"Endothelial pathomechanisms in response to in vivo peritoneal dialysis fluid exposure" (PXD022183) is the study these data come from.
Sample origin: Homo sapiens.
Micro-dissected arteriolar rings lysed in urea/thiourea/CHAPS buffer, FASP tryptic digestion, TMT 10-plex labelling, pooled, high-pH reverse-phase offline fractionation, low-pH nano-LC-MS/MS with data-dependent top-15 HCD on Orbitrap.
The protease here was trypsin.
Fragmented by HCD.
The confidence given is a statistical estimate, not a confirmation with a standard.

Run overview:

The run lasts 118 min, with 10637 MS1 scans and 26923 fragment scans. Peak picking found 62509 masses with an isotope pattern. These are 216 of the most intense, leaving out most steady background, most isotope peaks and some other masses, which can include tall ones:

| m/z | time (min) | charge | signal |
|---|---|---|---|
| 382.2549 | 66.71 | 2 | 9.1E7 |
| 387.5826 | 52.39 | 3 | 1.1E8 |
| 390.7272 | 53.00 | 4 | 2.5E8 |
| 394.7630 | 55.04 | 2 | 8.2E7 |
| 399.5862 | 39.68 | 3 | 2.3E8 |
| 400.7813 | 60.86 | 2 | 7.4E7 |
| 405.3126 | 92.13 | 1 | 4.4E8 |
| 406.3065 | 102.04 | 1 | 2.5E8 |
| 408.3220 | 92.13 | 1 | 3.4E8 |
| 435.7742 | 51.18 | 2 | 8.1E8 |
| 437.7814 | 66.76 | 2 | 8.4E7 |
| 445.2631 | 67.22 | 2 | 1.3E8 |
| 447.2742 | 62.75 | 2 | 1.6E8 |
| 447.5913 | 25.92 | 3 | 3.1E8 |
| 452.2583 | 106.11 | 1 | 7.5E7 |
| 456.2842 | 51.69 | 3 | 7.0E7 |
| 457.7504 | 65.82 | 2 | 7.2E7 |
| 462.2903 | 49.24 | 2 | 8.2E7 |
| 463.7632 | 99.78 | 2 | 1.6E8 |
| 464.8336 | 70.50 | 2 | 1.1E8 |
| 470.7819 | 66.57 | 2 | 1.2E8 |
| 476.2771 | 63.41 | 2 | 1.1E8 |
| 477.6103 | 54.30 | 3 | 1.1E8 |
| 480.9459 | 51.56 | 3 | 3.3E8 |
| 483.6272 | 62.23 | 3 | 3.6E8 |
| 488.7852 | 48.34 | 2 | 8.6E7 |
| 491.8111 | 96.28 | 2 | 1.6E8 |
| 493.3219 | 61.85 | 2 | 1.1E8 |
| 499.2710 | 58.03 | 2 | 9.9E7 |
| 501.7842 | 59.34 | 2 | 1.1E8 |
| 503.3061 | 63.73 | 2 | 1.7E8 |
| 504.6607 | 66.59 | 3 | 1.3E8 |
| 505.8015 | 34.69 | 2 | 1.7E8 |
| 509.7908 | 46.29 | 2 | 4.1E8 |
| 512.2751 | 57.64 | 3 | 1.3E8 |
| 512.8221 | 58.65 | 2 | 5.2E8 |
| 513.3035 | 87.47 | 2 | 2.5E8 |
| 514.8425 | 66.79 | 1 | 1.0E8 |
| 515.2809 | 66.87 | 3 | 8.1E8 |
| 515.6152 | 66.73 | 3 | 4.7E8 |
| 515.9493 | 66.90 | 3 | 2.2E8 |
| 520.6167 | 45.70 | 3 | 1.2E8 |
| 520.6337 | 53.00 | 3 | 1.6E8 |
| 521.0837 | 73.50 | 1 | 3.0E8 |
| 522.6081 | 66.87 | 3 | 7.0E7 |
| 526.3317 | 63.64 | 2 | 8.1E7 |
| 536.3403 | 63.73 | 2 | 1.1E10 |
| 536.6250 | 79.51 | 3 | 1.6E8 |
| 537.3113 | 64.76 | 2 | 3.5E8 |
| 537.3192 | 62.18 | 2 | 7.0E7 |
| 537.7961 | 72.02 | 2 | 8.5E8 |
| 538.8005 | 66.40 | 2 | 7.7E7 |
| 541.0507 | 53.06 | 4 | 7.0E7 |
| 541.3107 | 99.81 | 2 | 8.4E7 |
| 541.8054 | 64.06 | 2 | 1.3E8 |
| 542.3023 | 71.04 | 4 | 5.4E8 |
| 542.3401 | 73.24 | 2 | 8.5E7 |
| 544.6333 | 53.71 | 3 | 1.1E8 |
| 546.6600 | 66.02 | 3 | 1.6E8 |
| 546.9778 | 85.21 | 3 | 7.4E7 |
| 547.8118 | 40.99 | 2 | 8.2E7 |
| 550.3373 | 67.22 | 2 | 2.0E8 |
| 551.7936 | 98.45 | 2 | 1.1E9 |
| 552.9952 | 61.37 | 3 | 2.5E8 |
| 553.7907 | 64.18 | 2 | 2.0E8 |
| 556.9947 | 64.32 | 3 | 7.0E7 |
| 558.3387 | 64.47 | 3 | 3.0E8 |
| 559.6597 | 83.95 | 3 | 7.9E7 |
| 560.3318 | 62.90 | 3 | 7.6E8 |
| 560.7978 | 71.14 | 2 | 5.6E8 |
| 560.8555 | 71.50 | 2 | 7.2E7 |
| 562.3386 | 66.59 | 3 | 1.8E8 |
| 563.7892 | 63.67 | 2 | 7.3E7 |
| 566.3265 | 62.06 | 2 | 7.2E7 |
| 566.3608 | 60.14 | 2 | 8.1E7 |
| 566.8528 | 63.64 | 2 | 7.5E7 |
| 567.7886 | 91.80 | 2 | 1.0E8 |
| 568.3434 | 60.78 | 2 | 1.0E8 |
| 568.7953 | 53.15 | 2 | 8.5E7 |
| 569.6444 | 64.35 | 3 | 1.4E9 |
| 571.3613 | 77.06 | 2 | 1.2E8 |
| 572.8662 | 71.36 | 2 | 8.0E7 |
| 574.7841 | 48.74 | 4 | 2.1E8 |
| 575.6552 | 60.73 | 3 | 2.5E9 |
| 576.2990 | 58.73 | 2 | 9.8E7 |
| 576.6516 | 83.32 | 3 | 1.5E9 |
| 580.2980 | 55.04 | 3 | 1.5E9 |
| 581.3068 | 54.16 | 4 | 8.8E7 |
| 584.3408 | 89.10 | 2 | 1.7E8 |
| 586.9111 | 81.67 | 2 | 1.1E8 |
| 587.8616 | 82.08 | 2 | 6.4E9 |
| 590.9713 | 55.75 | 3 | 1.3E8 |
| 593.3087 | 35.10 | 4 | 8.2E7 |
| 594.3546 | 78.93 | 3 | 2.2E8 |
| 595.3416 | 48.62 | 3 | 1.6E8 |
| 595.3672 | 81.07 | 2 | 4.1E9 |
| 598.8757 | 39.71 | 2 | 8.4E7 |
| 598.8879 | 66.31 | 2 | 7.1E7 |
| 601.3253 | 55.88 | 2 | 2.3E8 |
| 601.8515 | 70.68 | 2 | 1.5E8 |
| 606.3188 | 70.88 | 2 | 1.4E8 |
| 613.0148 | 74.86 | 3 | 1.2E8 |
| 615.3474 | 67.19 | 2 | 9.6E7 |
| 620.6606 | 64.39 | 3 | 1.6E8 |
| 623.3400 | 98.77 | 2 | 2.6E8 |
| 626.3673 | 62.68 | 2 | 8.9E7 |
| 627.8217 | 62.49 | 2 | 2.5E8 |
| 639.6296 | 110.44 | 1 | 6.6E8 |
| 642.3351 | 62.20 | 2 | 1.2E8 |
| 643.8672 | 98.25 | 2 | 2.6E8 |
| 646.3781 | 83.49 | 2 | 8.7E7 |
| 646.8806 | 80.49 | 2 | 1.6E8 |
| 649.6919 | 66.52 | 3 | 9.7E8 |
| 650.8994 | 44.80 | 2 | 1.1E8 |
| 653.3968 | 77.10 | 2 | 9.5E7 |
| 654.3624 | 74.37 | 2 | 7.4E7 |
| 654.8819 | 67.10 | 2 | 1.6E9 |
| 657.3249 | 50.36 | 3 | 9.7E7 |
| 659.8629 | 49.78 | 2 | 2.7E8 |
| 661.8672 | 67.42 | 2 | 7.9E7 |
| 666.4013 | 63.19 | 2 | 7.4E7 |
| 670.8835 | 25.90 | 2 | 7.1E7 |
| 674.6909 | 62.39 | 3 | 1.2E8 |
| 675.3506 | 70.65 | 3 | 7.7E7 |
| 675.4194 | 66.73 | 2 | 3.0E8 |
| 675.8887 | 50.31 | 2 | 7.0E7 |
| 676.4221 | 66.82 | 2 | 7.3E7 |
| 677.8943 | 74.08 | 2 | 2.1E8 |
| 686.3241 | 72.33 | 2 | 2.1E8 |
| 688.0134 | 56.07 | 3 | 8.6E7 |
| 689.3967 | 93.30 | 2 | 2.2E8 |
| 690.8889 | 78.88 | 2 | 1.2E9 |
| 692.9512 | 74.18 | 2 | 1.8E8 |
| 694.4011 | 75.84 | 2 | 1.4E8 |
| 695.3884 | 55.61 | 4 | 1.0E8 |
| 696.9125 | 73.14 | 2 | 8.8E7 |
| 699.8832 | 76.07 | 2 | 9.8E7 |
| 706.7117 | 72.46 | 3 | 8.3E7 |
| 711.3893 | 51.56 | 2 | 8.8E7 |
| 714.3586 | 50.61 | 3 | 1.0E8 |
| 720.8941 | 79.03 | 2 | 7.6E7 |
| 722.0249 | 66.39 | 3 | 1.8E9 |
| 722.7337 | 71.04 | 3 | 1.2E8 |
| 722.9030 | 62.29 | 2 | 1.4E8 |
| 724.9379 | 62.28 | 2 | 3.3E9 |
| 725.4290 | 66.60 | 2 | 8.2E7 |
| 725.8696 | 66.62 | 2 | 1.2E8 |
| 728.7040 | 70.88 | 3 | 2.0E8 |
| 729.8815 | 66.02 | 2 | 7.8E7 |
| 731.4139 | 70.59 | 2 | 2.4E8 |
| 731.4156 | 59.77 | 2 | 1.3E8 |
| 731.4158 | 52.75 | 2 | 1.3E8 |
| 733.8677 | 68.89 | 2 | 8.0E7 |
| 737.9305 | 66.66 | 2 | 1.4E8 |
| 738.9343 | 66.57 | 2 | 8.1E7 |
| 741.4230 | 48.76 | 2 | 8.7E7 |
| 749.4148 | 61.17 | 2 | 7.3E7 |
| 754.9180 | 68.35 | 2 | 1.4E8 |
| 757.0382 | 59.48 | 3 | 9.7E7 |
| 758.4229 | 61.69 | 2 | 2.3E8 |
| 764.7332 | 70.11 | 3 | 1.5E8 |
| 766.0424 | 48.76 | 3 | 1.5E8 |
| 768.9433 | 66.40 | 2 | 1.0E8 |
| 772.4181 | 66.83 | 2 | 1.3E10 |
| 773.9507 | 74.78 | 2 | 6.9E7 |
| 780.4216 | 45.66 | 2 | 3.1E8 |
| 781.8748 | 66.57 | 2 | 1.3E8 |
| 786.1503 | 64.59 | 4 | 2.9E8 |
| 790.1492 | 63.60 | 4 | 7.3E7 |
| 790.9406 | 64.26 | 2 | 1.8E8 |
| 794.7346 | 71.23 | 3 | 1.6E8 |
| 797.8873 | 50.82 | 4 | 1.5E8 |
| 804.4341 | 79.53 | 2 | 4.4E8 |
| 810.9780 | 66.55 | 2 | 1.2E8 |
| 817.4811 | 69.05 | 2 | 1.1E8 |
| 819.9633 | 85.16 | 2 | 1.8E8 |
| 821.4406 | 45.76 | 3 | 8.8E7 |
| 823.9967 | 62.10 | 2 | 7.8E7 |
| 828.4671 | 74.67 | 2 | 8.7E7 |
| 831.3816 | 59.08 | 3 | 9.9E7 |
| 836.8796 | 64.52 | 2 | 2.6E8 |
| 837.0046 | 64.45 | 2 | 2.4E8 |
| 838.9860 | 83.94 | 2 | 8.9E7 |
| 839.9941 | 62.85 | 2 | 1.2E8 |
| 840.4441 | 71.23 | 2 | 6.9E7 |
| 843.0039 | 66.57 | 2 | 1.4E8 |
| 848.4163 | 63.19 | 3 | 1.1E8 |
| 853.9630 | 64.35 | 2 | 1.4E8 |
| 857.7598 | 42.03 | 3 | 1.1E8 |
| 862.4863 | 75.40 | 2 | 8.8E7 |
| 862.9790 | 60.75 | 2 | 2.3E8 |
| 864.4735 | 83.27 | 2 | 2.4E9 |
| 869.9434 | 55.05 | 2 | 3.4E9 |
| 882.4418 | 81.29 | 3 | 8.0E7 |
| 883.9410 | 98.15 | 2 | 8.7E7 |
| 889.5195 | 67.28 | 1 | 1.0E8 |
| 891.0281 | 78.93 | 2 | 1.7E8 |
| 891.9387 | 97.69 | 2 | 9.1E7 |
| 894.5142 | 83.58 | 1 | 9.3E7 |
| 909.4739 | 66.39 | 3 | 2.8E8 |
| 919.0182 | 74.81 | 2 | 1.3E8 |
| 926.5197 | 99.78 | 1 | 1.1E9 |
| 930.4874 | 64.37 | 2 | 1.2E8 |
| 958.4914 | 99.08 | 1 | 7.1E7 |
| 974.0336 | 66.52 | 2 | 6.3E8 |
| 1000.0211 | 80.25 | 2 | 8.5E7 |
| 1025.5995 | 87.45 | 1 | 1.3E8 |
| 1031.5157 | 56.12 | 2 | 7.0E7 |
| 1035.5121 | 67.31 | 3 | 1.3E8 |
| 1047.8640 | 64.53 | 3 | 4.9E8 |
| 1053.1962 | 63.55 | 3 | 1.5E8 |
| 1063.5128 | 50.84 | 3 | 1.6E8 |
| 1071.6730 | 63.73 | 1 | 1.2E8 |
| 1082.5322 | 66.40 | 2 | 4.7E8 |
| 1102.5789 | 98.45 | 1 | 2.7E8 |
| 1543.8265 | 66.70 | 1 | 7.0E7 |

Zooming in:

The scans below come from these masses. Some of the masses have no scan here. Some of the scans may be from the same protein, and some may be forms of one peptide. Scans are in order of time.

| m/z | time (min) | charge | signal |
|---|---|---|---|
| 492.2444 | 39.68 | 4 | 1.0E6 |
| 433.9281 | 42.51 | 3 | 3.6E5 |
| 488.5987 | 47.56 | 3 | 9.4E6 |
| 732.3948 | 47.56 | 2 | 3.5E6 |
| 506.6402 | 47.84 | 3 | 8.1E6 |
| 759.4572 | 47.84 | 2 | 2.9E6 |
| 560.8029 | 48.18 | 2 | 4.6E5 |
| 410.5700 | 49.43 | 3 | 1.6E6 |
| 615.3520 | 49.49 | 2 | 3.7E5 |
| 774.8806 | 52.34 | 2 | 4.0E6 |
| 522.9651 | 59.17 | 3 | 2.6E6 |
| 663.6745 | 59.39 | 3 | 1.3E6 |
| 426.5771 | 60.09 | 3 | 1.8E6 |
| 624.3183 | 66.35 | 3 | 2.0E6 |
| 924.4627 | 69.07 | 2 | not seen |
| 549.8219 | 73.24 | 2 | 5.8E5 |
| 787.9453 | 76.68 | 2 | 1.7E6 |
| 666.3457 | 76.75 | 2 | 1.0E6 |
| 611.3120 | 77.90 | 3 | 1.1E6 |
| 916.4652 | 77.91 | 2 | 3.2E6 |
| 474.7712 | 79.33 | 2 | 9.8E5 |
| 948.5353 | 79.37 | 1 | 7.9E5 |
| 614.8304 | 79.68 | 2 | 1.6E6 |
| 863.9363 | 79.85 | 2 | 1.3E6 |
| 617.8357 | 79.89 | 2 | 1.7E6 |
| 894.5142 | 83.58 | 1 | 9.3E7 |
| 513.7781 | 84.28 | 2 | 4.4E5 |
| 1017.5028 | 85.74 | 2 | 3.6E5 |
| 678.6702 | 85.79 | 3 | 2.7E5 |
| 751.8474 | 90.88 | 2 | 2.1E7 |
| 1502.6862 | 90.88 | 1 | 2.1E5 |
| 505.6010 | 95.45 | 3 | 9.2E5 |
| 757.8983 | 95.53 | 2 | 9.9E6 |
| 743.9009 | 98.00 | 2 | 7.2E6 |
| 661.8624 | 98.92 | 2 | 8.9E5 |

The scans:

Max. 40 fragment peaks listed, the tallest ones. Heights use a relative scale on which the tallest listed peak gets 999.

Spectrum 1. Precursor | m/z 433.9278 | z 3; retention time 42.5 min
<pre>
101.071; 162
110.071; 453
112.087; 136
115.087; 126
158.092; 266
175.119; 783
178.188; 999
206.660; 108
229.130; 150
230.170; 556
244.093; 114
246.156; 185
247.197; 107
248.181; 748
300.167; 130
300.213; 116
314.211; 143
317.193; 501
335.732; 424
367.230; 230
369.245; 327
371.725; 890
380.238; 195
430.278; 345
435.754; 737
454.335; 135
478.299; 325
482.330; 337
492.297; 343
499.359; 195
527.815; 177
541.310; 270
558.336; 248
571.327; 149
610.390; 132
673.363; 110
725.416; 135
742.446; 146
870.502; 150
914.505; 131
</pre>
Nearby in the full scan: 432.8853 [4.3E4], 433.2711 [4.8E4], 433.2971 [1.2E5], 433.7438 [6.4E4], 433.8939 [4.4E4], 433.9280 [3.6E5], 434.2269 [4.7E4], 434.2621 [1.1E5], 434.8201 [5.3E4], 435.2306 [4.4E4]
Peptide candidates:
  (+229.16)-RLQDQLAAR [0.99]
From: TNFAIP3-interacting protein 2 (TNIP2, Q8NFZ5)
Matched peaks: 101.07 imm Q, 112.09 imm R-NH3, 158.09 y1-NH3, 175.12 y1, 229.13 y2-NH3, 230.17 cleaved tag, 244.09 int QD, 246.16 y2, 300.17 y3-NH3, 314.21 b3++, 317.19 y3, 371.73 b4++, 430.28 y4, 435.75 b5++, 482.33 b2-NH3, 492.30 b6++, 499.36 b2, 527.82 b7++, 541.31 y5-NH3, 558.34 y5, 610.39 b3-NH3, 673.36 y6, 725.42 b4-NH3, 742.45 b4, 870.50 b5, 914.51 y8

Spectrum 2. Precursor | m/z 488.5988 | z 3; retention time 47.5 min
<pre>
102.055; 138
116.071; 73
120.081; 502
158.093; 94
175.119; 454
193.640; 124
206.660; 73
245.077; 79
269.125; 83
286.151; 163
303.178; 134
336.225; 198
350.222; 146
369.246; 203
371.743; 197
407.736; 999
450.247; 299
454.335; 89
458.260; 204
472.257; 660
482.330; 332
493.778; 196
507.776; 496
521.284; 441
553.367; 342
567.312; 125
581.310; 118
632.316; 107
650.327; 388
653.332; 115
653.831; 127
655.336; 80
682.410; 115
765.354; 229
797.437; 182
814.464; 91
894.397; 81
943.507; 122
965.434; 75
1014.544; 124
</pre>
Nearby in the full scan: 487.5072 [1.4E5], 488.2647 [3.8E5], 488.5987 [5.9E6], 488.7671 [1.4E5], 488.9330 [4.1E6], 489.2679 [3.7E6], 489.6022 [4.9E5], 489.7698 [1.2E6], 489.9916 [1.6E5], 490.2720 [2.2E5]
Peptide candidates:
  (+229.16)-RLAEDEAFQR [0.99]
From: Plectin (PLEC, Q15149)
Matched peaks: 102.06 imm E, 120.08 imm F, 158.09 y1-NH3, 175.12 y1, 193.64 b1++, 245.08 int ED, 286.15 y2-NH3, 303.18 y2, 350.22 b4++, 407.74 b5++, 450.25 y3, 472.26 b6++, 482.33 b2-NH3, 507.78 b7++, 521.28 y4, 553.37 b3-NH3, 581.31 b8++, 632.32 y5-H2O, 650.33 y5, 682.41 b4-NH3, 765.35 y6, 797.44 b5-NH3, 814.46 b5, 894.40 y7, 943.51 b6, 965.43 y8, 1014.54 b7

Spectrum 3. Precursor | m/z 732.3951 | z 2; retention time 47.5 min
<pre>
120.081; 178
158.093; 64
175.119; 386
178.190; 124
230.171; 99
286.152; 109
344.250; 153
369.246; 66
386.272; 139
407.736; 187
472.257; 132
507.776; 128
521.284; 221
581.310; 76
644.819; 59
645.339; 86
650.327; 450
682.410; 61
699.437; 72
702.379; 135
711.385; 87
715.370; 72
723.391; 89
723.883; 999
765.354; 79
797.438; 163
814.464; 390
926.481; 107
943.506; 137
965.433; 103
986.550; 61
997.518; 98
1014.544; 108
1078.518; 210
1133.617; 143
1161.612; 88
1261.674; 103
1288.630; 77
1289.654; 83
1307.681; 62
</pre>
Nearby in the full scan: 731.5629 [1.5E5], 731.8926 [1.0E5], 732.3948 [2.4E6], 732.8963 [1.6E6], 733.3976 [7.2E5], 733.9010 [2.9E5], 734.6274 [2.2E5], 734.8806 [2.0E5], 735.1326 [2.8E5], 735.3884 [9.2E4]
The same neutral mass as scan 2, at another charge and at about the same time. The peaks in common include that scan's b7, b7++, b8++, y1, y4, y5, y6 and y8.
Peptide candidates:
  (+229.16)-RLAEDEAFQR [0.99]
From: Plectin (PLEC, Q15149)
Matched peaks: 120.08 imm F, 158.09 y1-NH3, 175.12 y1, 230.17 cleaved tag, 286.15 y2-NH3, 386.27 b1, 407.74 b5++, 472.26 b6++, 507.78 b7++, 521.28 y4, 581.31 b8++, 645.34 b9++, 650.33 y5, 682.41 b4-NH3, 699.44 b4, 723.39 prec-H2O++, 723.88 prec-NH3++, 765.35 y6, 797.44 b5-NH3, 814.46 b5, 926.48 b6-NH3, 943.51 b6, 965.43 y8, 986.55 a7, 997.52 b7-NH3, 1014.54 b7, 1078.52 y9, 1133.62 a8, 1161.61 b8

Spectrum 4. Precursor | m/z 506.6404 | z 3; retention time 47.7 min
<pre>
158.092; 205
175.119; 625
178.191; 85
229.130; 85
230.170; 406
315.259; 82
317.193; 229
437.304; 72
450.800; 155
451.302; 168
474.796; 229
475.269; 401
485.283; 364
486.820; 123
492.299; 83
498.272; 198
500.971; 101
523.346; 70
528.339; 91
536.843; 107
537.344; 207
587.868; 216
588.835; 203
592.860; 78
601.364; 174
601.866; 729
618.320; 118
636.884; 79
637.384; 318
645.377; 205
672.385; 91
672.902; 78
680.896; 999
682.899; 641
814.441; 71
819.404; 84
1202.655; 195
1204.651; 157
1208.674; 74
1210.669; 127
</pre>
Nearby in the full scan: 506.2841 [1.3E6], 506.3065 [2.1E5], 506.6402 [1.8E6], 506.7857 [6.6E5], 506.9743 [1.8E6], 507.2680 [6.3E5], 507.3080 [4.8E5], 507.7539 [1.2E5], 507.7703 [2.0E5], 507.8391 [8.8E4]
Peptide candidates:
  (+229.16)-LK(+229.16)AEATEAAR [0.99]
From: Plectin (PLEC, Q15149)
Matched peaks: 158.09 y1-NH3, 175.12 y1, 229.13 y2-NH3, 230.17 cleaved tag, 315.26 a1, 317.19 y3, 450.80 b4++, 451.30 b4++ 13C, 536.84 b6++, 601.36 b7++, 618.32 y6, 636.88 b8++

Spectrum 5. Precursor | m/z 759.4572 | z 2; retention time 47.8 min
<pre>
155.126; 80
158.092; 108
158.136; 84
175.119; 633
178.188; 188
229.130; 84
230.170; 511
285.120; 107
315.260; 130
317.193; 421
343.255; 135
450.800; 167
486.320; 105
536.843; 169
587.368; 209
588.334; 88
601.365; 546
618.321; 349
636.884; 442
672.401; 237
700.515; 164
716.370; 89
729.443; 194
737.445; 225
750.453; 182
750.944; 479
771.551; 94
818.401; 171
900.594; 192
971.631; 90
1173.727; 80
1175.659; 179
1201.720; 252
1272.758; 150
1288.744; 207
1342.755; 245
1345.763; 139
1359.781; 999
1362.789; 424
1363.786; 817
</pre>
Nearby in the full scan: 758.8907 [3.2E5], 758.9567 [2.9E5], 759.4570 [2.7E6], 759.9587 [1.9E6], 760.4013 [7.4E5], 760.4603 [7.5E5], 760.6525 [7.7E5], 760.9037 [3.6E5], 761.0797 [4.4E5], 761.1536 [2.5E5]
Same neutral mass as scan 4, at another charge and at about the same time. The peaks in common include scan 4's b6++, b7++, b8++, y1, y3 and y6.
Peptide candidates:
  (+229.16)-LK(+229.16)AEATEAAR [0.99]
From: Plectin (PLEC, Q15149)
Matched peaks: 158.09 y1-NH3, 175.12 y1, 229.13 y2-NH3, 230.17 cleaved tag, 315.26 a1, 317.19 y3, 343.26 b1, 486.32 b5++, 536.84 b6++, 588.33 y9++, 601.37 b7++, 618.32 y6, 636.88 b8++, 672.40 b9++, 700.52 b2, 750.45 prec-H2O++, 750.94 prec-NH3++, 771.55 b3, 818.40 y8, 900.59 b4, 971.63 b5, 1173.73 a7, 1175.66 y9, 1201.72 b7, 1272.76 b8

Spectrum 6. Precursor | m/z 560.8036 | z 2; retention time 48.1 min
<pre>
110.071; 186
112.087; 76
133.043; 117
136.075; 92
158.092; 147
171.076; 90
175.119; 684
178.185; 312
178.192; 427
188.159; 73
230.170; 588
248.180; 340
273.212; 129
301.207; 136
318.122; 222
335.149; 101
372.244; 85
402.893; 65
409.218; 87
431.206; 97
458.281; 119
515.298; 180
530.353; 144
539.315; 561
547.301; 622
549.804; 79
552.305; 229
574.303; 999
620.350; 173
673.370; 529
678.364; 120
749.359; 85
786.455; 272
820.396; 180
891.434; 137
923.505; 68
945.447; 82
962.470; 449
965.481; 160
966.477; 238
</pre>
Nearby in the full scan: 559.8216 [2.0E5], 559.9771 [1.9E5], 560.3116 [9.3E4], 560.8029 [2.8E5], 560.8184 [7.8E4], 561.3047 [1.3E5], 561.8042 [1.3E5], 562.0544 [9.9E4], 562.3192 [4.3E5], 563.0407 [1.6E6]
Peptide candidates:
  (+229.16)-AASDVLC(+57.02)R [0.99]
From: TNFAIP3-interacting protein 2 (TNIP2, Q8NFZ5)
Matched peaks: 112.09 imm R-NH3, 133.04 imm C(cam), 158.09 y1-NH3, 175.12 y1, 230.17 cleaved tag, 273.21 a1, 301.21 b1, 318.12 y2-NH3, 335.15 y2, 372.24 b2, 431.21 y3-NH3, 547.30 y4, 574.30 b4, 673.37 b5, 749.36 y6, 786.46 b6, 820.40 y7

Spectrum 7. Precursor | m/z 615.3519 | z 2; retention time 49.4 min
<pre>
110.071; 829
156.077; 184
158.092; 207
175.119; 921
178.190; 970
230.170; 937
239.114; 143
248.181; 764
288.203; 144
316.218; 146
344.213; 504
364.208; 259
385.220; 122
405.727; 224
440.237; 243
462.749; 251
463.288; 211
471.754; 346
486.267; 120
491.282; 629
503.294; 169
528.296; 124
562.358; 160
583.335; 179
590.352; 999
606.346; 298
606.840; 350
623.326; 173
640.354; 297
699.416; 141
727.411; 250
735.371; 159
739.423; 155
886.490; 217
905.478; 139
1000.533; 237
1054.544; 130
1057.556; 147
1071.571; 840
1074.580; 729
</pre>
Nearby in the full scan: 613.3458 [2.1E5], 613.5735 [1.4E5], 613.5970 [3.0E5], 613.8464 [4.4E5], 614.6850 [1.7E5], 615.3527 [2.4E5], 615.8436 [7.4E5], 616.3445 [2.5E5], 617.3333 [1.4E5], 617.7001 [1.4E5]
Peptide candidates:
  (+229.16)-NFVHTNLR [0.99]
From: Large ribosomal subunit protein uL4 (RPL4, P36578)
Matched peaks: 110.07 imm H, 158.09 y1-NH3, 175.12 y1, 230.17 cleaved tag, 239.11 int HT, 288.20 y2, 316.22 a1, 344.21 b1, 364.21 b4++, 385.22 y3-NH3, 405.73 b5-H2O++, 462.75 b6-H2O++, 463.29 a2, 471.75 b6++, 486.27 y4-NH3, 491.28 b2, 503.29 y4, 528.30 b7++, 562.36 a3, 590.35 b3, 606.35 prec-H2O++, 606.84 prec-NH3++, 623.33 y5-NH3, 640.35 y5, 699.42 a4, 727.41 b4, 739.42 y6, 886.49 y7

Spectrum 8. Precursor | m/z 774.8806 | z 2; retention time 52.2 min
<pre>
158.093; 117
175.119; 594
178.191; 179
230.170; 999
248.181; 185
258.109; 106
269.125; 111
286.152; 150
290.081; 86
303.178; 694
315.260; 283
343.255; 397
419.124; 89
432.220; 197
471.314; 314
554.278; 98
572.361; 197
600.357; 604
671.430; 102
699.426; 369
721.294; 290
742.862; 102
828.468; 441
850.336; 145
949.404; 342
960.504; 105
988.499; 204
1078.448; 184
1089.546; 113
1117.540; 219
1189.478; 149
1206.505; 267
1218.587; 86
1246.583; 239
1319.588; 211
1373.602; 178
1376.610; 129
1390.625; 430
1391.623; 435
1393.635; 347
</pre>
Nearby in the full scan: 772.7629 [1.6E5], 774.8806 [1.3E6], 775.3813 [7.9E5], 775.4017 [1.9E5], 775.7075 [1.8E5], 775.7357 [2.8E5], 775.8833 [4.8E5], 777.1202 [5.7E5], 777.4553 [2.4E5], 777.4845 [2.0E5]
Peptide candidates:
  (+229.16)-LQEVEC(+57.02)EEQR [0.99]
From: Sorting nexin-1 (SNX1, Q13596)
Matched peaks: 158.09 y1-NH3, 175.12 y1, 230.17 cleaved tag, 258.11 int QE, 286.15 y2-NH3, 290.08 int EC(+57.02), 303.18 y2, 315.26 a1, 343.26 b1, 419.12 int EC(+57.02)E, 432.22 y3, 471.31 b2, 572.36 a3, 600.36 b3, 671.43 a4, 699.43 b4, 721.29 y5, 828.47 b5, 850.34 y6, 949.40 y7, 960.50 a6, 988.50 b6, 1078.45 y8, 1089.55 a7, 1117.54 b7, 1189.48 y9-NH3, 1206.51 y9, 1218.59 a8, 1246.58 b8

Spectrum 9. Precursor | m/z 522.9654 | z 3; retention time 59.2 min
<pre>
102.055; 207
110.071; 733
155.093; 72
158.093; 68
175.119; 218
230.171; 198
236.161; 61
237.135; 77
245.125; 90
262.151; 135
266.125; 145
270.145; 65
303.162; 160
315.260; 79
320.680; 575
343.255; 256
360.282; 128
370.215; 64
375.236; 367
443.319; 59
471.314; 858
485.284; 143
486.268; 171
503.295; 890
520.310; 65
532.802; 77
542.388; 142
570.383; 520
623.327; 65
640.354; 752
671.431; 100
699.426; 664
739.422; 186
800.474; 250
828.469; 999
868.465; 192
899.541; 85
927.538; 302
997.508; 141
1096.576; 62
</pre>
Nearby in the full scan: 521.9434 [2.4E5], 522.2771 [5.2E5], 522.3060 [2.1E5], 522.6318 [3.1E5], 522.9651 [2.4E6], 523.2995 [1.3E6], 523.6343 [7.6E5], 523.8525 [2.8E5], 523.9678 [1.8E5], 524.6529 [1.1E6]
Peptide candidates:
  (+229.16)-LQVEEVHQLSR [0.99]
From: Diablo IAP-binding mitochondrial protein (DIABLO, Q9NR28)
Matched peaks: 102.06 imm E, 110.07 imm H, 158.09 y1-NH3, 175.12 y1, 230.17 cleaved tag, 237.14 int VH, 245.13 y2-NH3, 262.15 y2, 266.13 int HQ, 315.26 a1, 320.68 y5++, 343.26 b1, 370.22 y6++, 375.24 y3, 443.32 a2, 471.31 b2, 485.28 y4-H2O, 486.27 y4-NH3, 503.30 y4, 532.80 b7++, 542.39 a3, 570.38 b3, 623.33 y5-NH3, 640.35 y5, 671.43 a4, 699.43 b4, 739.42 y6, 800.47 a5, 828.47 b5, 868.47 y7, 899.54 a6, 927.54 b6, 997.51 y8, 1096.58 y9

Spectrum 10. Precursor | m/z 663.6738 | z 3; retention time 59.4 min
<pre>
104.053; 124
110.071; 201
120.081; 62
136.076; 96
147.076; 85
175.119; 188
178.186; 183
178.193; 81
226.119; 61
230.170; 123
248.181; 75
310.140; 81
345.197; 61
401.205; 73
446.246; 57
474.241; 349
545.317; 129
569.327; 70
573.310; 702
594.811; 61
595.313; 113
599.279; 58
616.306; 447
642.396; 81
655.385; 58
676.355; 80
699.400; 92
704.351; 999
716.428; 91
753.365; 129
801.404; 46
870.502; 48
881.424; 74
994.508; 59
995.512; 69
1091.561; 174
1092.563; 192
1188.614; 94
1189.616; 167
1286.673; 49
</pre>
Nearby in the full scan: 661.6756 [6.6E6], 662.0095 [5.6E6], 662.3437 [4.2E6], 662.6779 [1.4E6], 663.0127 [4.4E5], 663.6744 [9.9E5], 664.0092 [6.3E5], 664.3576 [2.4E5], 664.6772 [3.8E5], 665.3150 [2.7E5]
Peptide candidates:
  (+229.16)-DEVMPPPLQHPQTDR [0.99]
From: Striatin-interacting protein 1 (STRIP1, Q5VSL9)
Matched peaks: 104.05 imm M, 110.07 imm H, 175.12 y1, 226.12 int PQ, 230.17 cleaved tag, 345.20 b1, 446.25 a2, 474.24 b2, 545.32 a3, 573.31 b3, 594.81 y10++, 599.28 y5-NH3, 616.31 y5, 676.36 a4, 704.35 b4, 753.37 y6, 801.40 b5, 881.42 y7, 994.51 y8, 995.51 b7, 1091.56 y9, 1092.56 y9 13C, 1188.61 y10

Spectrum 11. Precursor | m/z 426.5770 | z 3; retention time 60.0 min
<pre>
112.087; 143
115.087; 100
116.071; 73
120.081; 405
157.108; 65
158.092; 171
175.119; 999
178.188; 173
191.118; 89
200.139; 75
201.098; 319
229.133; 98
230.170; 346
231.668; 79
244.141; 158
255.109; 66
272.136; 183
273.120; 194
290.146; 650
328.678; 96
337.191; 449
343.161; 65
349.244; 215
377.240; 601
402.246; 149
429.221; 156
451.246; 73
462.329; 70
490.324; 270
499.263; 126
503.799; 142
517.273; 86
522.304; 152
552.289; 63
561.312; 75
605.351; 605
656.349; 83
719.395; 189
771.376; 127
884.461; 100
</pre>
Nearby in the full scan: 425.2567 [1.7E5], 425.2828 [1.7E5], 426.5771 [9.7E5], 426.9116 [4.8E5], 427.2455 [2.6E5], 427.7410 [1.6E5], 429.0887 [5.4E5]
Peptide candidates:
  (+229.16)-FIDNLRDR [0.95]
From: Collagen alpha-1(VI) chain (COL6A1, P12109) (or a close relative)
Matched peaks: 112.09 imm R-NH3, 120.08 imm F, 157.11 y1-H2O, 158.09 y1-NH3, 175.12 y1, 230.17 cleaved tag, 272.14 y2-H2O, 273.12 y2-NH3, 290.15 y2, 328.68 y5-NH3++, 337.19 y5++, 343.16 int IDN, 349.24 a1, 377.24 b1, 429.22 y3-NH3, 451.25 y7++, 462.33 a2, 490.32 b2, 499.26 int DNLR, 605.35 b3, 656.35 y5-NH3, 719.40 b4, 771.38 y6-NH3, 884.46 y7-NH3

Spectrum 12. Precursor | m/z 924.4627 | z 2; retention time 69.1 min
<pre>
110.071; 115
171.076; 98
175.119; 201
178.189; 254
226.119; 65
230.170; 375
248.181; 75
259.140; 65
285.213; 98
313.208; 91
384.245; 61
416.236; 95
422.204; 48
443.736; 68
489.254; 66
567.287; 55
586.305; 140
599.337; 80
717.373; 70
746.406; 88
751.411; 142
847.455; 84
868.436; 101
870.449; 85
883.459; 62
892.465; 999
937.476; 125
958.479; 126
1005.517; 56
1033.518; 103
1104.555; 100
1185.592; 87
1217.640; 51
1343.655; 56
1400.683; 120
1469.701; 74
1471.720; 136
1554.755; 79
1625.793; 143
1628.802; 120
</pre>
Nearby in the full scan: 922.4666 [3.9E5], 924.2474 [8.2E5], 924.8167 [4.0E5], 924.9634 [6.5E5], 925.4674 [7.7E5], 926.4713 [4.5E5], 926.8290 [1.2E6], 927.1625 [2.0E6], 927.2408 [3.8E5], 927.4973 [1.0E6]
Peptide candidates:
  (+229.16)-M(+15.99)AGGTFTGEALQYTR [0.99]
From: Collagen alpha-1(VI) chain (COL6A1, P12109)
Matched peaks: 175.12 y1, 230.17 cleaved tag, 259.14 y2-NH3, 384.25 b2-CH4SO, 422.20 y3-NH3, 567.29 y4, 599.34 b5-CH4SO, 746.41 b6-CH4SO, 751.41 y6, 847.46 b7-CH4SO, 892.47 prec-CH4SO++, 937.48 y8, 1033.52 b9-CH4SO, 1104.56 b10-CH4SO, 1185.59 y10, 1217.64 b11-CH4SO, 1343.66 y12, 1400.68 y13, 1471.72 y14, 1554.76 b13-H2O

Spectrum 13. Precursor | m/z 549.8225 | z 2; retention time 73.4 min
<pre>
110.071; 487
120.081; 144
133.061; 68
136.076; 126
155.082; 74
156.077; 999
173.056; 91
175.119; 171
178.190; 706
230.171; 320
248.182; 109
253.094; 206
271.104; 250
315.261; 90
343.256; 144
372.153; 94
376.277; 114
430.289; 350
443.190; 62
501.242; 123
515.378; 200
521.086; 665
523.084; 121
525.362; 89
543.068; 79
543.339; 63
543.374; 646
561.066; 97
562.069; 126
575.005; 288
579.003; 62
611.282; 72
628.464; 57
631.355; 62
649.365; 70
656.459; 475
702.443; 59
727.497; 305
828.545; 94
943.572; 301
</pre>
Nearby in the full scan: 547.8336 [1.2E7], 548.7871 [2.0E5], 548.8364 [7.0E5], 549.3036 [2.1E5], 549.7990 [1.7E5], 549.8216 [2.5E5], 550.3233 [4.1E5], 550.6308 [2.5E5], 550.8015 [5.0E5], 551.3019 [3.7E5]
Peptide candidates:
  (+229.16)-LSIIATDH [0.99]
From: Collagen alpha-1(VI) chain (COL6A1, P12109)
Matched peaks: 110.07 imm H, 156.08 y1, 230.17 cleaved tag, 253.09 y2-H2O, 271.10 y2, 315.26 a1, 343.26 b1, 372.15 y3, 430.29 b2, 443.19 y4, 515.38 a3, 525.36 b3-H2O, 543.37 b3, 628.46 a4, 656.46 b4, 727.50 b5, 828.55 b6, 943.57 b7

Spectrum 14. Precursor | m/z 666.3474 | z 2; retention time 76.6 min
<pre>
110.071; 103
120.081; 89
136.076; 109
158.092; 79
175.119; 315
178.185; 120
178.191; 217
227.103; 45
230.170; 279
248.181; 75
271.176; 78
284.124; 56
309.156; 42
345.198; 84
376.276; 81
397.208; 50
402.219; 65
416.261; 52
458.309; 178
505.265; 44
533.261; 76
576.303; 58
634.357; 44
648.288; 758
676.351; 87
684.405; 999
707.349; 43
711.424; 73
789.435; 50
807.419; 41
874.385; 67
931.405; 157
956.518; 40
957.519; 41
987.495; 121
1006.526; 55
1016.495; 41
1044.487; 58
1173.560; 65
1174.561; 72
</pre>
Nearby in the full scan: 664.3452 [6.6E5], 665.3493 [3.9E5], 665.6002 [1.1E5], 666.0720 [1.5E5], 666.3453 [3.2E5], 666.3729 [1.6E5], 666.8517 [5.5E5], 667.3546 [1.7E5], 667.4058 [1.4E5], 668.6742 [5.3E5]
Peptide candidates:
  (+229.16)-DGMDPEGLLR [0.99]
From: Regucalcin (RGN, Q15493)
Matched peaks: 158.09 y1-NH3, 175.12 y1, 227.10 int PE, 230.17 cleaved tag, 271.18 y2-NH3, 284.12 int PEG, 345.20 b1, 397.21 int PEGL, 402.22 b2, 458.31 y4, 505.27 a3, 533.26 b3, 648.29 b4, 684.41 y6, 874.39 b6, 931.41 b7, 987.50 y9, 1016.50 a8, 1044.49 b8

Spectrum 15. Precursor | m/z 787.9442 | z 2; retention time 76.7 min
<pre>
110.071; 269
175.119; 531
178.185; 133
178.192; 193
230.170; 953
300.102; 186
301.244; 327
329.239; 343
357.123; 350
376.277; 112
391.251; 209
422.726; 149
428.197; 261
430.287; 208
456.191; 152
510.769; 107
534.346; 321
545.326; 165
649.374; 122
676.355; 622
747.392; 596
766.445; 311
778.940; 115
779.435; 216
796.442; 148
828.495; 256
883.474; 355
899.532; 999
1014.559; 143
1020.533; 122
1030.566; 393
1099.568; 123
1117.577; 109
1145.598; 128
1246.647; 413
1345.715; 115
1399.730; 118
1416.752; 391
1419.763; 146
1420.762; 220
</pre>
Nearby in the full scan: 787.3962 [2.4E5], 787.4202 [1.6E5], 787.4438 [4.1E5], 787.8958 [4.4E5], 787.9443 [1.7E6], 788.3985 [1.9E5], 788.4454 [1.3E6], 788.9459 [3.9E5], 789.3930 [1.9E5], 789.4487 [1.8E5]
Peptide candidates:
  (+229.16)-VTMDAPVSSVALR [0.99]
From: Regucalcin (RGN, Q15493)
Matched peaks: 175.12 y1, 230.17 cleaved tag, 301.24 a1, 329.24 b1, 430.29 b2, 676.36 b4, 747.39 b5, 778.94 prec-H2O++, 779.44 prec-NH3++, 828.50 y8, 899.53 y9, 1014.56 y10, 1099.57 b9-H2O, 1117.58 b9, 1145.60 y11, 1246.65 y12

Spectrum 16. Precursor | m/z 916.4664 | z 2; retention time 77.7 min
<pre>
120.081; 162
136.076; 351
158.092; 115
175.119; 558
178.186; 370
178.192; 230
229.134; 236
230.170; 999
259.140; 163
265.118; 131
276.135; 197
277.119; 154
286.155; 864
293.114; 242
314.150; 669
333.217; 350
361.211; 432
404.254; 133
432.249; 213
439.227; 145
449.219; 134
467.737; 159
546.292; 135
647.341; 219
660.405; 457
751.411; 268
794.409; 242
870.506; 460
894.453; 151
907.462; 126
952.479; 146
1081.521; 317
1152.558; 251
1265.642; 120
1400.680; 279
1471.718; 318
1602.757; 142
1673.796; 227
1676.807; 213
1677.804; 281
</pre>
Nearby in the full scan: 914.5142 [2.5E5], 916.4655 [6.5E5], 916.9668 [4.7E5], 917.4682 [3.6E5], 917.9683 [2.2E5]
Against scan 12, the neutral mass is about 15.99 Da lighter. The peaks in common include scan 12's y1, y6, y13 and y14.
Peptide candidates:
  (+229.16)-MAGGTFTGEALQYTR [0.99]
From: Collagen alpha-1(VI) chain (COL6A1, P12109)
Matched peaks: 120.08 imm F, 136.08 imm Y, 158.09 y1-NH3, 175.12 y1, 230.17 cleaved tag, 259.14 y2-NH3, 265.12 int YT, 333.22 a1, 361.21 b1, 404.25 a2, 432.25 b2, 439.23 y3, 546.29 b4, 647.34 b5, 751.41 y6, 794.41 b6, 907.46 prec-H2O++, 952.48 b8, 1081.52 b9, 1152.56 b10, 1265.64 b11, 1400.68 y13, 1471.72 y14

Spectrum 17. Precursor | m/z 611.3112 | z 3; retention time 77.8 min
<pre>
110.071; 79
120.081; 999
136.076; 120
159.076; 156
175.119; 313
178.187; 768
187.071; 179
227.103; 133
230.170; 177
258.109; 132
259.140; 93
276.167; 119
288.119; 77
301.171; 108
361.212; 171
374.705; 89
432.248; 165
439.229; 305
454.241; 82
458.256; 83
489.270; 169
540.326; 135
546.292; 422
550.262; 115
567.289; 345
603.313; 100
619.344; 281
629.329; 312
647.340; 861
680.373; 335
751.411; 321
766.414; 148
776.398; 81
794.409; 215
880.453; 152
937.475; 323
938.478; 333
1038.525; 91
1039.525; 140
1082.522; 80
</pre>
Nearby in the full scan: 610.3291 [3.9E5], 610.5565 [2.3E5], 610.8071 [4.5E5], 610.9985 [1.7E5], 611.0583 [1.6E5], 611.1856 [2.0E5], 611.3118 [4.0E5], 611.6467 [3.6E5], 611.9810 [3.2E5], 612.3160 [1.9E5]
The same neutral mass as scan 16, at another charge and at about the same time. Shared peaks include scan 16's b1, b2, b4, b5, b6, y1, y3 and y6.
Peptide candidates:
  (+229.16)-MAGGTFTGEALQYTR [0.99]
From: Collagen alpha-1(VI) chain (COL6A1, P12109)
Matched peaks: 120.08 imm F, 136.08 imm Y, 159.08 int GT, 175.12 y1, 187.07 int GE, 230.17 cleaved tag, 258.11 int GEA, 259.14 y2-NH3, 276.17 y2, 288.12 int TGE, 361.21 b1, 432.25 b2, 439.23 y3, 489.27 b3, 546.29 b4, 550.26 y4-NH3, 567.29 y4, 619.34 a5, 629.33 b5-H2O, 647.34 b5, 680.37 y5, 751.41 y6, 766.41 a6, 776.40 b6-H2O, 794.41 b6, 880.45 y7, 937.48 y8, 938.48 y8 13C, 1038.53 y9

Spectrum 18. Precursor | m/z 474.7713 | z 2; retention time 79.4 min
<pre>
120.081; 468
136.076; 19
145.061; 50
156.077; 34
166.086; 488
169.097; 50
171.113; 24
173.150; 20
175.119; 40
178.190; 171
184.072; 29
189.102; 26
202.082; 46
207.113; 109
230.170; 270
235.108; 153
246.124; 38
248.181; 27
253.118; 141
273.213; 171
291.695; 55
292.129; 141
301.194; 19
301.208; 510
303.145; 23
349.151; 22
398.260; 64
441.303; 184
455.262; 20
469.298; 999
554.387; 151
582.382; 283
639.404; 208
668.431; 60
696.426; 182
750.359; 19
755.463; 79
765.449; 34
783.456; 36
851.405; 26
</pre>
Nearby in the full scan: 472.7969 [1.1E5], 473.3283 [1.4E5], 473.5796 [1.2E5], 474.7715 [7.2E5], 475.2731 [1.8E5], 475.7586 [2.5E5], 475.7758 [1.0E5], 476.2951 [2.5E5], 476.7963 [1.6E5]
Peptide candidates:
  (+229.16)-APALGGSF [0.99]
From: Acyl-coenzyme A thioesterase 1 (ACOT1, Q86TX2) (or a close relative)
Matched peaks: 120.08 imm F, 145.06 int GS, 166.09 y1, 169.10 int PA, 171.11 int LG, 184.07 int GGS-H2O, 202.08 int GGS, 230.17 cleaved tag, 235.11 y2-H2O, 253.12 y2, 273.21 a1, 292.13 y3-H2O, 301.21 b1, 349.15 y4-H2O, 398.26 b2, 441.30 a3, 469.30 b3, 554.39 a4, 582.38 b4, 639.40 b5, 668.43 a6, 696.43 b6, 755.46 a7, 765.45 b7-H2O, 783.46 b7

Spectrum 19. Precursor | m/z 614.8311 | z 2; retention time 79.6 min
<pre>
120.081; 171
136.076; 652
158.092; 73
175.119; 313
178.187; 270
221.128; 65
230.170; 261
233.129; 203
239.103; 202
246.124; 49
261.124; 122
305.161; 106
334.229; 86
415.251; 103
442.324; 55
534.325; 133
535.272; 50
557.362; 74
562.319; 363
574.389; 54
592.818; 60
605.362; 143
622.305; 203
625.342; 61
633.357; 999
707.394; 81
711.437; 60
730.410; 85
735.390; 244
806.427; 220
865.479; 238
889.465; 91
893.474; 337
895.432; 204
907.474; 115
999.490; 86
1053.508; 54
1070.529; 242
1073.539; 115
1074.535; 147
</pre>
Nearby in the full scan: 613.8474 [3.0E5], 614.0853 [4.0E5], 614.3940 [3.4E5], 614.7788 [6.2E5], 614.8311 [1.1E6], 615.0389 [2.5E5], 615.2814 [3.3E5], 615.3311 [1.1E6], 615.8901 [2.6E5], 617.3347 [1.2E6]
Peptide candidates:
  (+229.16)-SW(+31.99)SLATFR [0.90]
From: Plectin (PLEC, Q15149)
Matched peaks: 120.08 imm F, 158.09 y1-NH3, 175.12 y1, 230.17 cleaved tag, 305.16 y2-NH3, 535.27 b2, 622.31 b3, 707.39 a4, 735.39 b4, 806.43 b5, 889.47 b6-H2O, 895.43 y7-NH3, 907.47 b6

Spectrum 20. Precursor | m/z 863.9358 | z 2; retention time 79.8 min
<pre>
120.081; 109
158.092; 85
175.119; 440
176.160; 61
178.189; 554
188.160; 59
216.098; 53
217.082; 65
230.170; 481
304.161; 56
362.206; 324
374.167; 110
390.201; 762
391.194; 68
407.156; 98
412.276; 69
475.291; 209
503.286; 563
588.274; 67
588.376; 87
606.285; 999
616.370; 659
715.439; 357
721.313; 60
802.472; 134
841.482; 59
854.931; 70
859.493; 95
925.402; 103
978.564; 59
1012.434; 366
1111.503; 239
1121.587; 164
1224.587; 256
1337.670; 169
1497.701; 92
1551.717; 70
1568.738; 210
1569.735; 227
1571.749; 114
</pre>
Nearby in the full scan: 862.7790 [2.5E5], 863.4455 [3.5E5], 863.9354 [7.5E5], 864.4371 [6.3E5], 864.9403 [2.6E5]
Peptide candidates:
  (+229.16)-C(+57.02)LLVSGFDSQSER [0.99]
From: Coronin-7 (CORO7, P57737)
Matched peaks: 120.08 imm F, 158.09 y1-NH3, 175.12 y1, 216.10 int SQ, 217.08 int SE, 230.17 cleaved tag, 304.16 y2, 362.21 a1, 374.17 y3-NH3, 390.20 b1, 391.19 y3, 407.16 int SGFD, 475.29 a2, 503.29 b2, 588.27 y5-H2O, 588.38 a3, 606.29 y5, 616.37 b3, 715.44 b4, 721.31 y6, 802.47 b5, 841.48 b6-H2O, 854.93 prec-H2O++, 859.49 b6, 925.40 y8, 1012.43 y9, 1111.50 y10, 1121.59 b8, 1224.59 y11, 1337.67 y12

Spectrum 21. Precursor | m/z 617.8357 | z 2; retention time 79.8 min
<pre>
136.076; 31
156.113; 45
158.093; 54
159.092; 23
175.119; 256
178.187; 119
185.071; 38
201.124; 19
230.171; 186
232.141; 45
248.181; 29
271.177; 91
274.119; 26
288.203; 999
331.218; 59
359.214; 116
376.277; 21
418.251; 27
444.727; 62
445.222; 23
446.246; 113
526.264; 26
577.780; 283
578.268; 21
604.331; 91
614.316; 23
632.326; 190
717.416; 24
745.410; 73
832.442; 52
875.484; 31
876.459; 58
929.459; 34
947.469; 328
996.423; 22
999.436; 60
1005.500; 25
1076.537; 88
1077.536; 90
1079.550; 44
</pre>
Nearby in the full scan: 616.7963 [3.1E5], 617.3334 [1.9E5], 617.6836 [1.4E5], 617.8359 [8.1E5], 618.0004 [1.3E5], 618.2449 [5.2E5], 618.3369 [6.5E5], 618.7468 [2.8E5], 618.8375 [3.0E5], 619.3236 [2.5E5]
Peptide candidates:
  (+229.16)-ESWISDIR [0.99]
From: Coronin-7 (CORO7, P57737)
Matched peaks: 158.09 y1-NH3, 159.09 imm W, 175.12 y1, 201.12 int IS, 230.17 cleaved tag, 271.18 y2-NH3, 274.12 int SW, 288.20 y2, 331.22 a1, 359.21 b1, 418.25 a2, 446.25 b2, 604.33 a3, 614.32 b3-H2O, 632.33 b3, 717.42 a4, 745.41 b4, 832.44 b5, 876.46 y7, 929.46 b6-H2O, 947.47 b6

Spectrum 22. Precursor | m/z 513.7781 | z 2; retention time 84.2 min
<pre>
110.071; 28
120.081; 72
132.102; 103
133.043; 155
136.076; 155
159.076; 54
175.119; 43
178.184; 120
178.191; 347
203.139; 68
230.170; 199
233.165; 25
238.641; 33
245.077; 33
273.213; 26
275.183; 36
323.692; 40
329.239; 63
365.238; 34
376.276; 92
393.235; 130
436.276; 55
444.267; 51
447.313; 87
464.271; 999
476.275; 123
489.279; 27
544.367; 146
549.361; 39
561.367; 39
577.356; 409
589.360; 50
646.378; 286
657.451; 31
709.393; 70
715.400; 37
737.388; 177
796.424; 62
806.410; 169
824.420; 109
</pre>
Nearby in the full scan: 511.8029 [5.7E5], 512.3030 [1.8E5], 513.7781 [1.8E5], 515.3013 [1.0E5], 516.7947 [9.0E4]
Peptide candidates:
  (+229.16)-YAIC(+57.02)SAL [0.99]
From: Large ribosomal subunit protein uL4 (RPL4, P36578)
Matched peaks: 132.10 y1, 133.04 imm C(cam), 136.08 imm Y, 159.08 int SA, 203.14 y2, 230.17 cleaved tag, 365.24 a1, 393.24 b1, 436.28 a2, 464.27 b2, 549.36 a3, 577.36 b3, 709.39 a4, 737.39 b4, 796.42 a5, 806.41 b5-H2O, 824.42 b5

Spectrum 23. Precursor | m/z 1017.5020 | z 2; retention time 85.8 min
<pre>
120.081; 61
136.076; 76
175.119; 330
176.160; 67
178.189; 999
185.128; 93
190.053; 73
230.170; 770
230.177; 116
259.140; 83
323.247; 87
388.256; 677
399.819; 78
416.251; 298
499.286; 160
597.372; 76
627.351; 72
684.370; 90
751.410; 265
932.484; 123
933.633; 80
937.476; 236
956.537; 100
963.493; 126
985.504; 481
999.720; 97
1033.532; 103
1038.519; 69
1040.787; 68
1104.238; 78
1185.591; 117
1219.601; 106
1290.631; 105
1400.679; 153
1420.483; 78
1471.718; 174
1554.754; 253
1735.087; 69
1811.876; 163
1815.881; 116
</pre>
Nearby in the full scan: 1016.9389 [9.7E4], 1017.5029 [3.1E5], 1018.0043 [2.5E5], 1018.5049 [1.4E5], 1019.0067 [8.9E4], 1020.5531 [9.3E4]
Compared with scan 12, this peptide measures about 186.08 Da heavier. Shared peaks include scan 12's y1, y6, y8, y10, y13 and y14.
Peptide candidates:
  (+229.16)-WM(+15.99)AGGTFTGEALQYTR [0.99]
From: Collagen alpha-1(VI) chain (COL6A1, P12109)
Matched peaks: 120.08 imm F, 136.08 imm Y, 175.12 y1, 230.17 cleaved tag, 259.14 y2-NH3, 388.26 a1, 416.25 b1, 499.29 b2-CH4SO, 684.37 b5-CH4SO, 751.41 y6, 932.48 b7-CH4SO, 937.48 y8, 985.50 prec-CH4SO++, 1033.53 b8-CH4SO, 1038.52 y9, 1185.59 y10, 1219.60 b10-CH4SO, 1290.63 b11-CH4SO, 1400.68 y13, 1471.72 y14, 1554.75 y15-CH4SO

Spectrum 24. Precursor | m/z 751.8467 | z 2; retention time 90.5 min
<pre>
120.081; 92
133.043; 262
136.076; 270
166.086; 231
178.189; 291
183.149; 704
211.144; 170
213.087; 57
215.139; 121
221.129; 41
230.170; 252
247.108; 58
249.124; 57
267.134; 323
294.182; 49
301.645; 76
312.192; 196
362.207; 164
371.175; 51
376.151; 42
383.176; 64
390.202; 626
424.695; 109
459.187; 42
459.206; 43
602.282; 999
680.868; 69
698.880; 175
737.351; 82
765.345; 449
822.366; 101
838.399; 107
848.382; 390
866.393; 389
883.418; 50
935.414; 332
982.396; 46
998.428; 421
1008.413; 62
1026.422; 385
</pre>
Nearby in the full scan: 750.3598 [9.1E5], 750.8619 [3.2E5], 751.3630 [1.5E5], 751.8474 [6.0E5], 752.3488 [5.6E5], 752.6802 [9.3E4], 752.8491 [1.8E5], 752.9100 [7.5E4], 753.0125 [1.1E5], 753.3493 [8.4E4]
Peptide candidates:
  (+229.16)-C(+57.02)PDYTC(+57.02)PITF [0.99]
From: Collagen alpha-1(VI) chain (COL6A1, P12109)
Matched peaks: 120.08 imm F, 133.04 imm C(cam), 136.08 imm Y, 166.09 y1, 183.15 int PI-CO, 211.14 int PI, 213.09 int PD, 215.14 int IT, 230.17 cleaved tag, 249.12 y2-H2O, 267.13 y2, 294.18 int PIT-H2O, 312.19 int PIT, 362.21 a1, 371.18 int C(+57.02)PI, 376.15 int PDY, 390.20 b1, 602.28 b3, 737.35 a4, 765.35 b4, 838.40 a5, 848.38 b5-H2O, 866.39 b5, 998.43 y8-H2O, 1008.41 b6-H2O, 1026.42 b6

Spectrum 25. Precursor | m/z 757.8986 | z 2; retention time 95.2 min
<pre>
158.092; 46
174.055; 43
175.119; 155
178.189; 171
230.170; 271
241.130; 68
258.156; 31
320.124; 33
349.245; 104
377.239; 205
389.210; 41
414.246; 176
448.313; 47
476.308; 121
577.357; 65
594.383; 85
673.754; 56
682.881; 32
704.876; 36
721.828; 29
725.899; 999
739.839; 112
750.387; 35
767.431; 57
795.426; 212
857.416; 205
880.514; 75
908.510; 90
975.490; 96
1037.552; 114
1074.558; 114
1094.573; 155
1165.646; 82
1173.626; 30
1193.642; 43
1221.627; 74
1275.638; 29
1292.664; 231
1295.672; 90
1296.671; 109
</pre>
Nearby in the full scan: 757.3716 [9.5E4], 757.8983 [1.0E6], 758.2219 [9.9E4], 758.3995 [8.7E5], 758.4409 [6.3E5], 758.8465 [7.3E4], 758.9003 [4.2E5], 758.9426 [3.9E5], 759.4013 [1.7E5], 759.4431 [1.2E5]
Peptide candidates:
  (+229.16)-FVTW(+31.99)IEGVM(+15.99)R [0.90]
From: Plasminogen (PLG, P00747)
Matched peaks: 158.09 y1-NH3, 175.12 y1, 230.17 cleaved tag, 258.16 y2-CH4SO, 349.25 a1, 377.24 b1, 414.25 y4-CH4SO, 448.31 a2, 476.31 b2, 577.36 b3, 725.90 prec-CH4SO++, 767.43 a4, 795.43 b4, 880.51 a5, 908.51 b5, 975.49 y8-CH4SO, 1037.55 b6, 1074.56 y9-CH4SO, 1094.57 b7, 1165.65 a8, 1193.64 b8

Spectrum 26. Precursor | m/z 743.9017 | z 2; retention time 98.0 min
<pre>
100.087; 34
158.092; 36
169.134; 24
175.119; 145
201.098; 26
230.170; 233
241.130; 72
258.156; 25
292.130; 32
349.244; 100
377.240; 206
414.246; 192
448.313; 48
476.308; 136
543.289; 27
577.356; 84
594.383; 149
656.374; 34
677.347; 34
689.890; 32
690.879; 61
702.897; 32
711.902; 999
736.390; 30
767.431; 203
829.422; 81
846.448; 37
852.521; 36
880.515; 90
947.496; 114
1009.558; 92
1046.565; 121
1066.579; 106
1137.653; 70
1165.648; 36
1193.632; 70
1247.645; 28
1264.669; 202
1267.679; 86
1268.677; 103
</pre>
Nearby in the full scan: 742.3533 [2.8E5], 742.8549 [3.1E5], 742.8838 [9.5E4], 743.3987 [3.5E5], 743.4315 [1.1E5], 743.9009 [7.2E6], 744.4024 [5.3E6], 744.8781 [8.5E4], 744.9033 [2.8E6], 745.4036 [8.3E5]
Compared with scan 25, the neutral mass is about 27.99 Da lighter. Recurring here: that scan's b1, b2, b3 and y1. Moved by the same mass: scan 25's b4 to 767.43, b5 to 880.52, b6 to 1009.56, b7 to 1066.58, b8 to 1165.65.
Peptide candidates:
  (+229.16)-FVTW(+3.99)IEGVM(+15.99)R [0.90]
From: Plasminogen (PLG, P00747)
Matched peaks: 158.09 y1-NH3, 175.12 y1, 230.17 cleaved tag, 258.16 y2-CH4SO, 349.24 a1, 377.24 b1, 414.25 y4-CH4SO, 448.31 a2, 476.31 b2, 543.29 y5-CH4SO, 577.36 b3, 656.37 y6-CH4SO, 711.90 prec-CH4SO++, 767.43 b4, 846.45 y7-CH4SO, 852.52 a5, 880.52 b5, 947.50 y8-CH4SO, 1009.56 b6, 1046.57 y9-CH4SO, 1066.58 b7, 1137.65 a8, 1165.65 b8

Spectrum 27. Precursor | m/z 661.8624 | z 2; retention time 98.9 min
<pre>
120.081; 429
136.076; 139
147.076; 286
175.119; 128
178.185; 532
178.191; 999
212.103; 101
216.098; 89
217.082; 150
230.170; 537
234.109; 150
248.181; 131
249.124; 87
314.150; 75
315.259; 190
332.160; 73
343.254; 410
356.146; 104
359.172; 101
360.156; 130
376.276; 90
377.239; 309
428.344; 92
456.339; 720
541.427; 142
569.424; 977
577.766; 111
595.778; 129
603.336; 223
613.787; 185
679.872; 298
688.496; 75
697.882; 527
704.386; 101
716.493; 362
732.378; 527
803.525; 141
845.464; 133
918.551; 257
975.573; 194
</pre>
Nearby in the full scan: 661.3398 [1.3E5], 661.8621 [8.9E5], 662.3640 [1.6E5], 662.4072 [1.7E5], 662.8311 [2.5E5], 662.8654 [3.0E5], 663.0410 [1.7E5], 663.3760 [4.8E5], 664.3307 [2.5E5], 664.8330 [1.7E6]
Peptide candidates:
  (+229.16)-LLLFSDGNSQ [0.99]
From: Collagen alpha-1(VI) chain (COL6A1, P12109)
Matched peaks: 120.08 imm F, 147.08 y1, 216.10 y2-H2O, 217.08 y2-NH3, 230.17 cleaved tag, 234.11 y2, 315.26 a1, 343.25 b1, 428.34 a2, 456.34 b2, 541.43 a3, 569.42 b3, 688.50 a4, 716.49 b4, 803.53 b5, 918.55 b6, 975.57 b7

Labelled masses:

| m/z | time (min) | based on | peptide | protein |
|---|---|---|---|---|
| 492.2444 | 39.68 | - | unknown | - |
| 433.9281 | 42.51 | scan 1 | (+229.16)-RLQDQLAAR | TNIP2 |
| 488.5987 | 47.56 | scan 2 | (+229.16)-RLAEDEAFQR | PLEC |
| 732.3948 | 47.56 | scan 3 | (+229.16)-RLAEDEAFQR | PLEC |
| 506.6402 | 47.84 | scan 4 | (+229.16)-LK(+229.16)AEATEAAR | PLEC |
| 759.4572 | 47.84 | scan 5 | (+229.16)-LK(+229.16)AEATEAAR | PLEC |
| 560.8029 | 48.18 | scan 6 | (+229.16)-AASDVLC(+57.02)R | TNIP2 |
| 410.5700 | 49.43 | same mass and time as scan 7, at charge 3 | (+229.16)-NFVHTNLR | RPL4 |
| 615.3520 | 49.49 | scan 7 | (+229.16)-NFVHTNLR | RPL4 |
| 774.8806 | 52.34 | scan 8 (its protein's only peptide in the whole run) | (+229.16)-LQEVEC(+57.02)EEQR | SNX1 (rests on one peptide) |
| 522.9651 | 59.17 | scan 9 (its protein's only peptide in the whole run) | (+229.16)-LQVEEVHQLSR | DIABLO (rests on one peptide) |
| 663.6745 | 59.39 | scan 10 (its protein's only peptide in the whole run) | (+229.16)-DEVMPPPLQHPQTDR | STRIP1 (rests on one peptide) |
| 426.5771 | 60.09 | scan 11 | (+229.16)-FIDNLRDR | COL6A1 (or a close relative) |
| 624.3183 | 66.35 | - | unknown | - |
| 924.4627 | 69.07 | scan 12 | (+229.16)-M(+15.99)AGGTFTGEALQYTR | COL6A1 |
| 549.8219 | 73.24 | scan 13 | (+229.16)-LSIIATDH | COL6A1 |
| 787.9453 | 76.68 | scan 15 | (+229.16)-VTMDAPVSSVALR | RGN |
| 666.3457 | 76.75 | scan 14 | (+229.16)-DGMDPEGLLR | RGN |
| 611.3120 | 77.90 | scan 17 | (+229.16)-MAGGTFTGEALQYTR | COL6A1 |
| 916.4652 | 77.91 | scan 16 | (+229.16)-MAGGTFTGEALQYTR | COL6A1 |
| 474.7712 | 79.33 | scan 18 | (+229.16)-APALGGSF | ACOT1 (or a close relative) |
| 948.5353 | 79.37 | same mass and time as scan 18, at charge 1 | (+229.16)-APALGGSF | ACOT1 (or a close relative) |
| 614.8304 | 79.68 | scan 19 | (+229.16)-SW(+31.99)SLATFR | PLEC |
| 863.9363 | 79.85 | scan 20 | (+229.16)-C(+57.02)LLVSGFDSQSER | CORO7 |
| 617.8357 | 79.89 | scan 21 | (+229.16)-ESWISDIR | CORO7 |
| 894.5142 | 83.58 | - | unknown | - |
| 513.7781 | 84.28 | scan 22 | (+229.16)-YAIC(+57.02)SAL | RPL4 |
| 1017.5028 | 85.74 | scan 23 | (+229.16)-WM(+15.99)AGGTFTGEALQYTR | COL6A1 |
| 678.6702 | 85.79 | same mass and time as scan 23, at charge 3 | (+229.16)-WM(+15.99)AGGTFTGEALQYTR | COL6A1 |
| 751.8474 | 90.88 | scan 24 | (+229.16)-C(+57.02)PDYTC(+57.02)PITF | COL6A1 |
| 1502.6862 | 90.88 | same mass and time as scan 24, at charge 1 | (+229.16)-C(+57.02)PDYTC(+57.02)PITF | COL6A1 |
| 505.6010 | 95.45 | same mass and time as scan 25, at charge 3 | (+229.16)-FVTW(+31.99)IEGVM(+15.99)R | PLG |
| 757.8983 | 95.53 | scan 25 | (+229.16)-FVTW(+31.99)IEGVM(+15.99)R | PLG |
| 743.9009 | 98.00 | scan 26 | (+229.16)-FVTW(+3.99)IEGVM(+15.99)R | PLG |
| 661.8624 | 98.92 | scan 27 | (+229.16)-LLLFSDGNSQ | COL6A1 |

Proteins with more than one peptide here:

- Scans 1 and 6: 2 peptides of TNFAIP3-interacting protein 2 (TNIP2, Q8NFZ5). These scans cover residues 33-41 and 138-145 of its 429 residues.
- Scans 2, 3, 4, 5 and 19: 3 peptides of Plectin (PLEC, Q15149). These scans cover residues 1045-1052, 2005-2014 and 2349-2358 of its 4684 residues.
- Scans 7 and 22: 2 peptides of Large ribosomal subunit protein uL4 (RPL4, P36578). These scans cover residues 38-45 and 122-128 of its 427 residues.
- Scans 11, 12, 13, 16, 17, 23, 24 and 27: 6 peptides of Collagen alpha-1(VI) chain (COL6A1, P12109). These scans cover residues 69-76, 200-207, 696-711, 815-824 and 939-948 of its 1028 residues. 1 of the peptides could also come from a close relative.
- Scans 14 and 15: 2 peptides of Regucalcin (RGN, Q15493). These scans cover residues 52-64 and 265-274 of its 299 residues.
- Scans 20 and 21: 2 peptides of Coronin-7 (CORO7, P57737). These scans cover residues 20-27 and 695-707 of its 925 residues.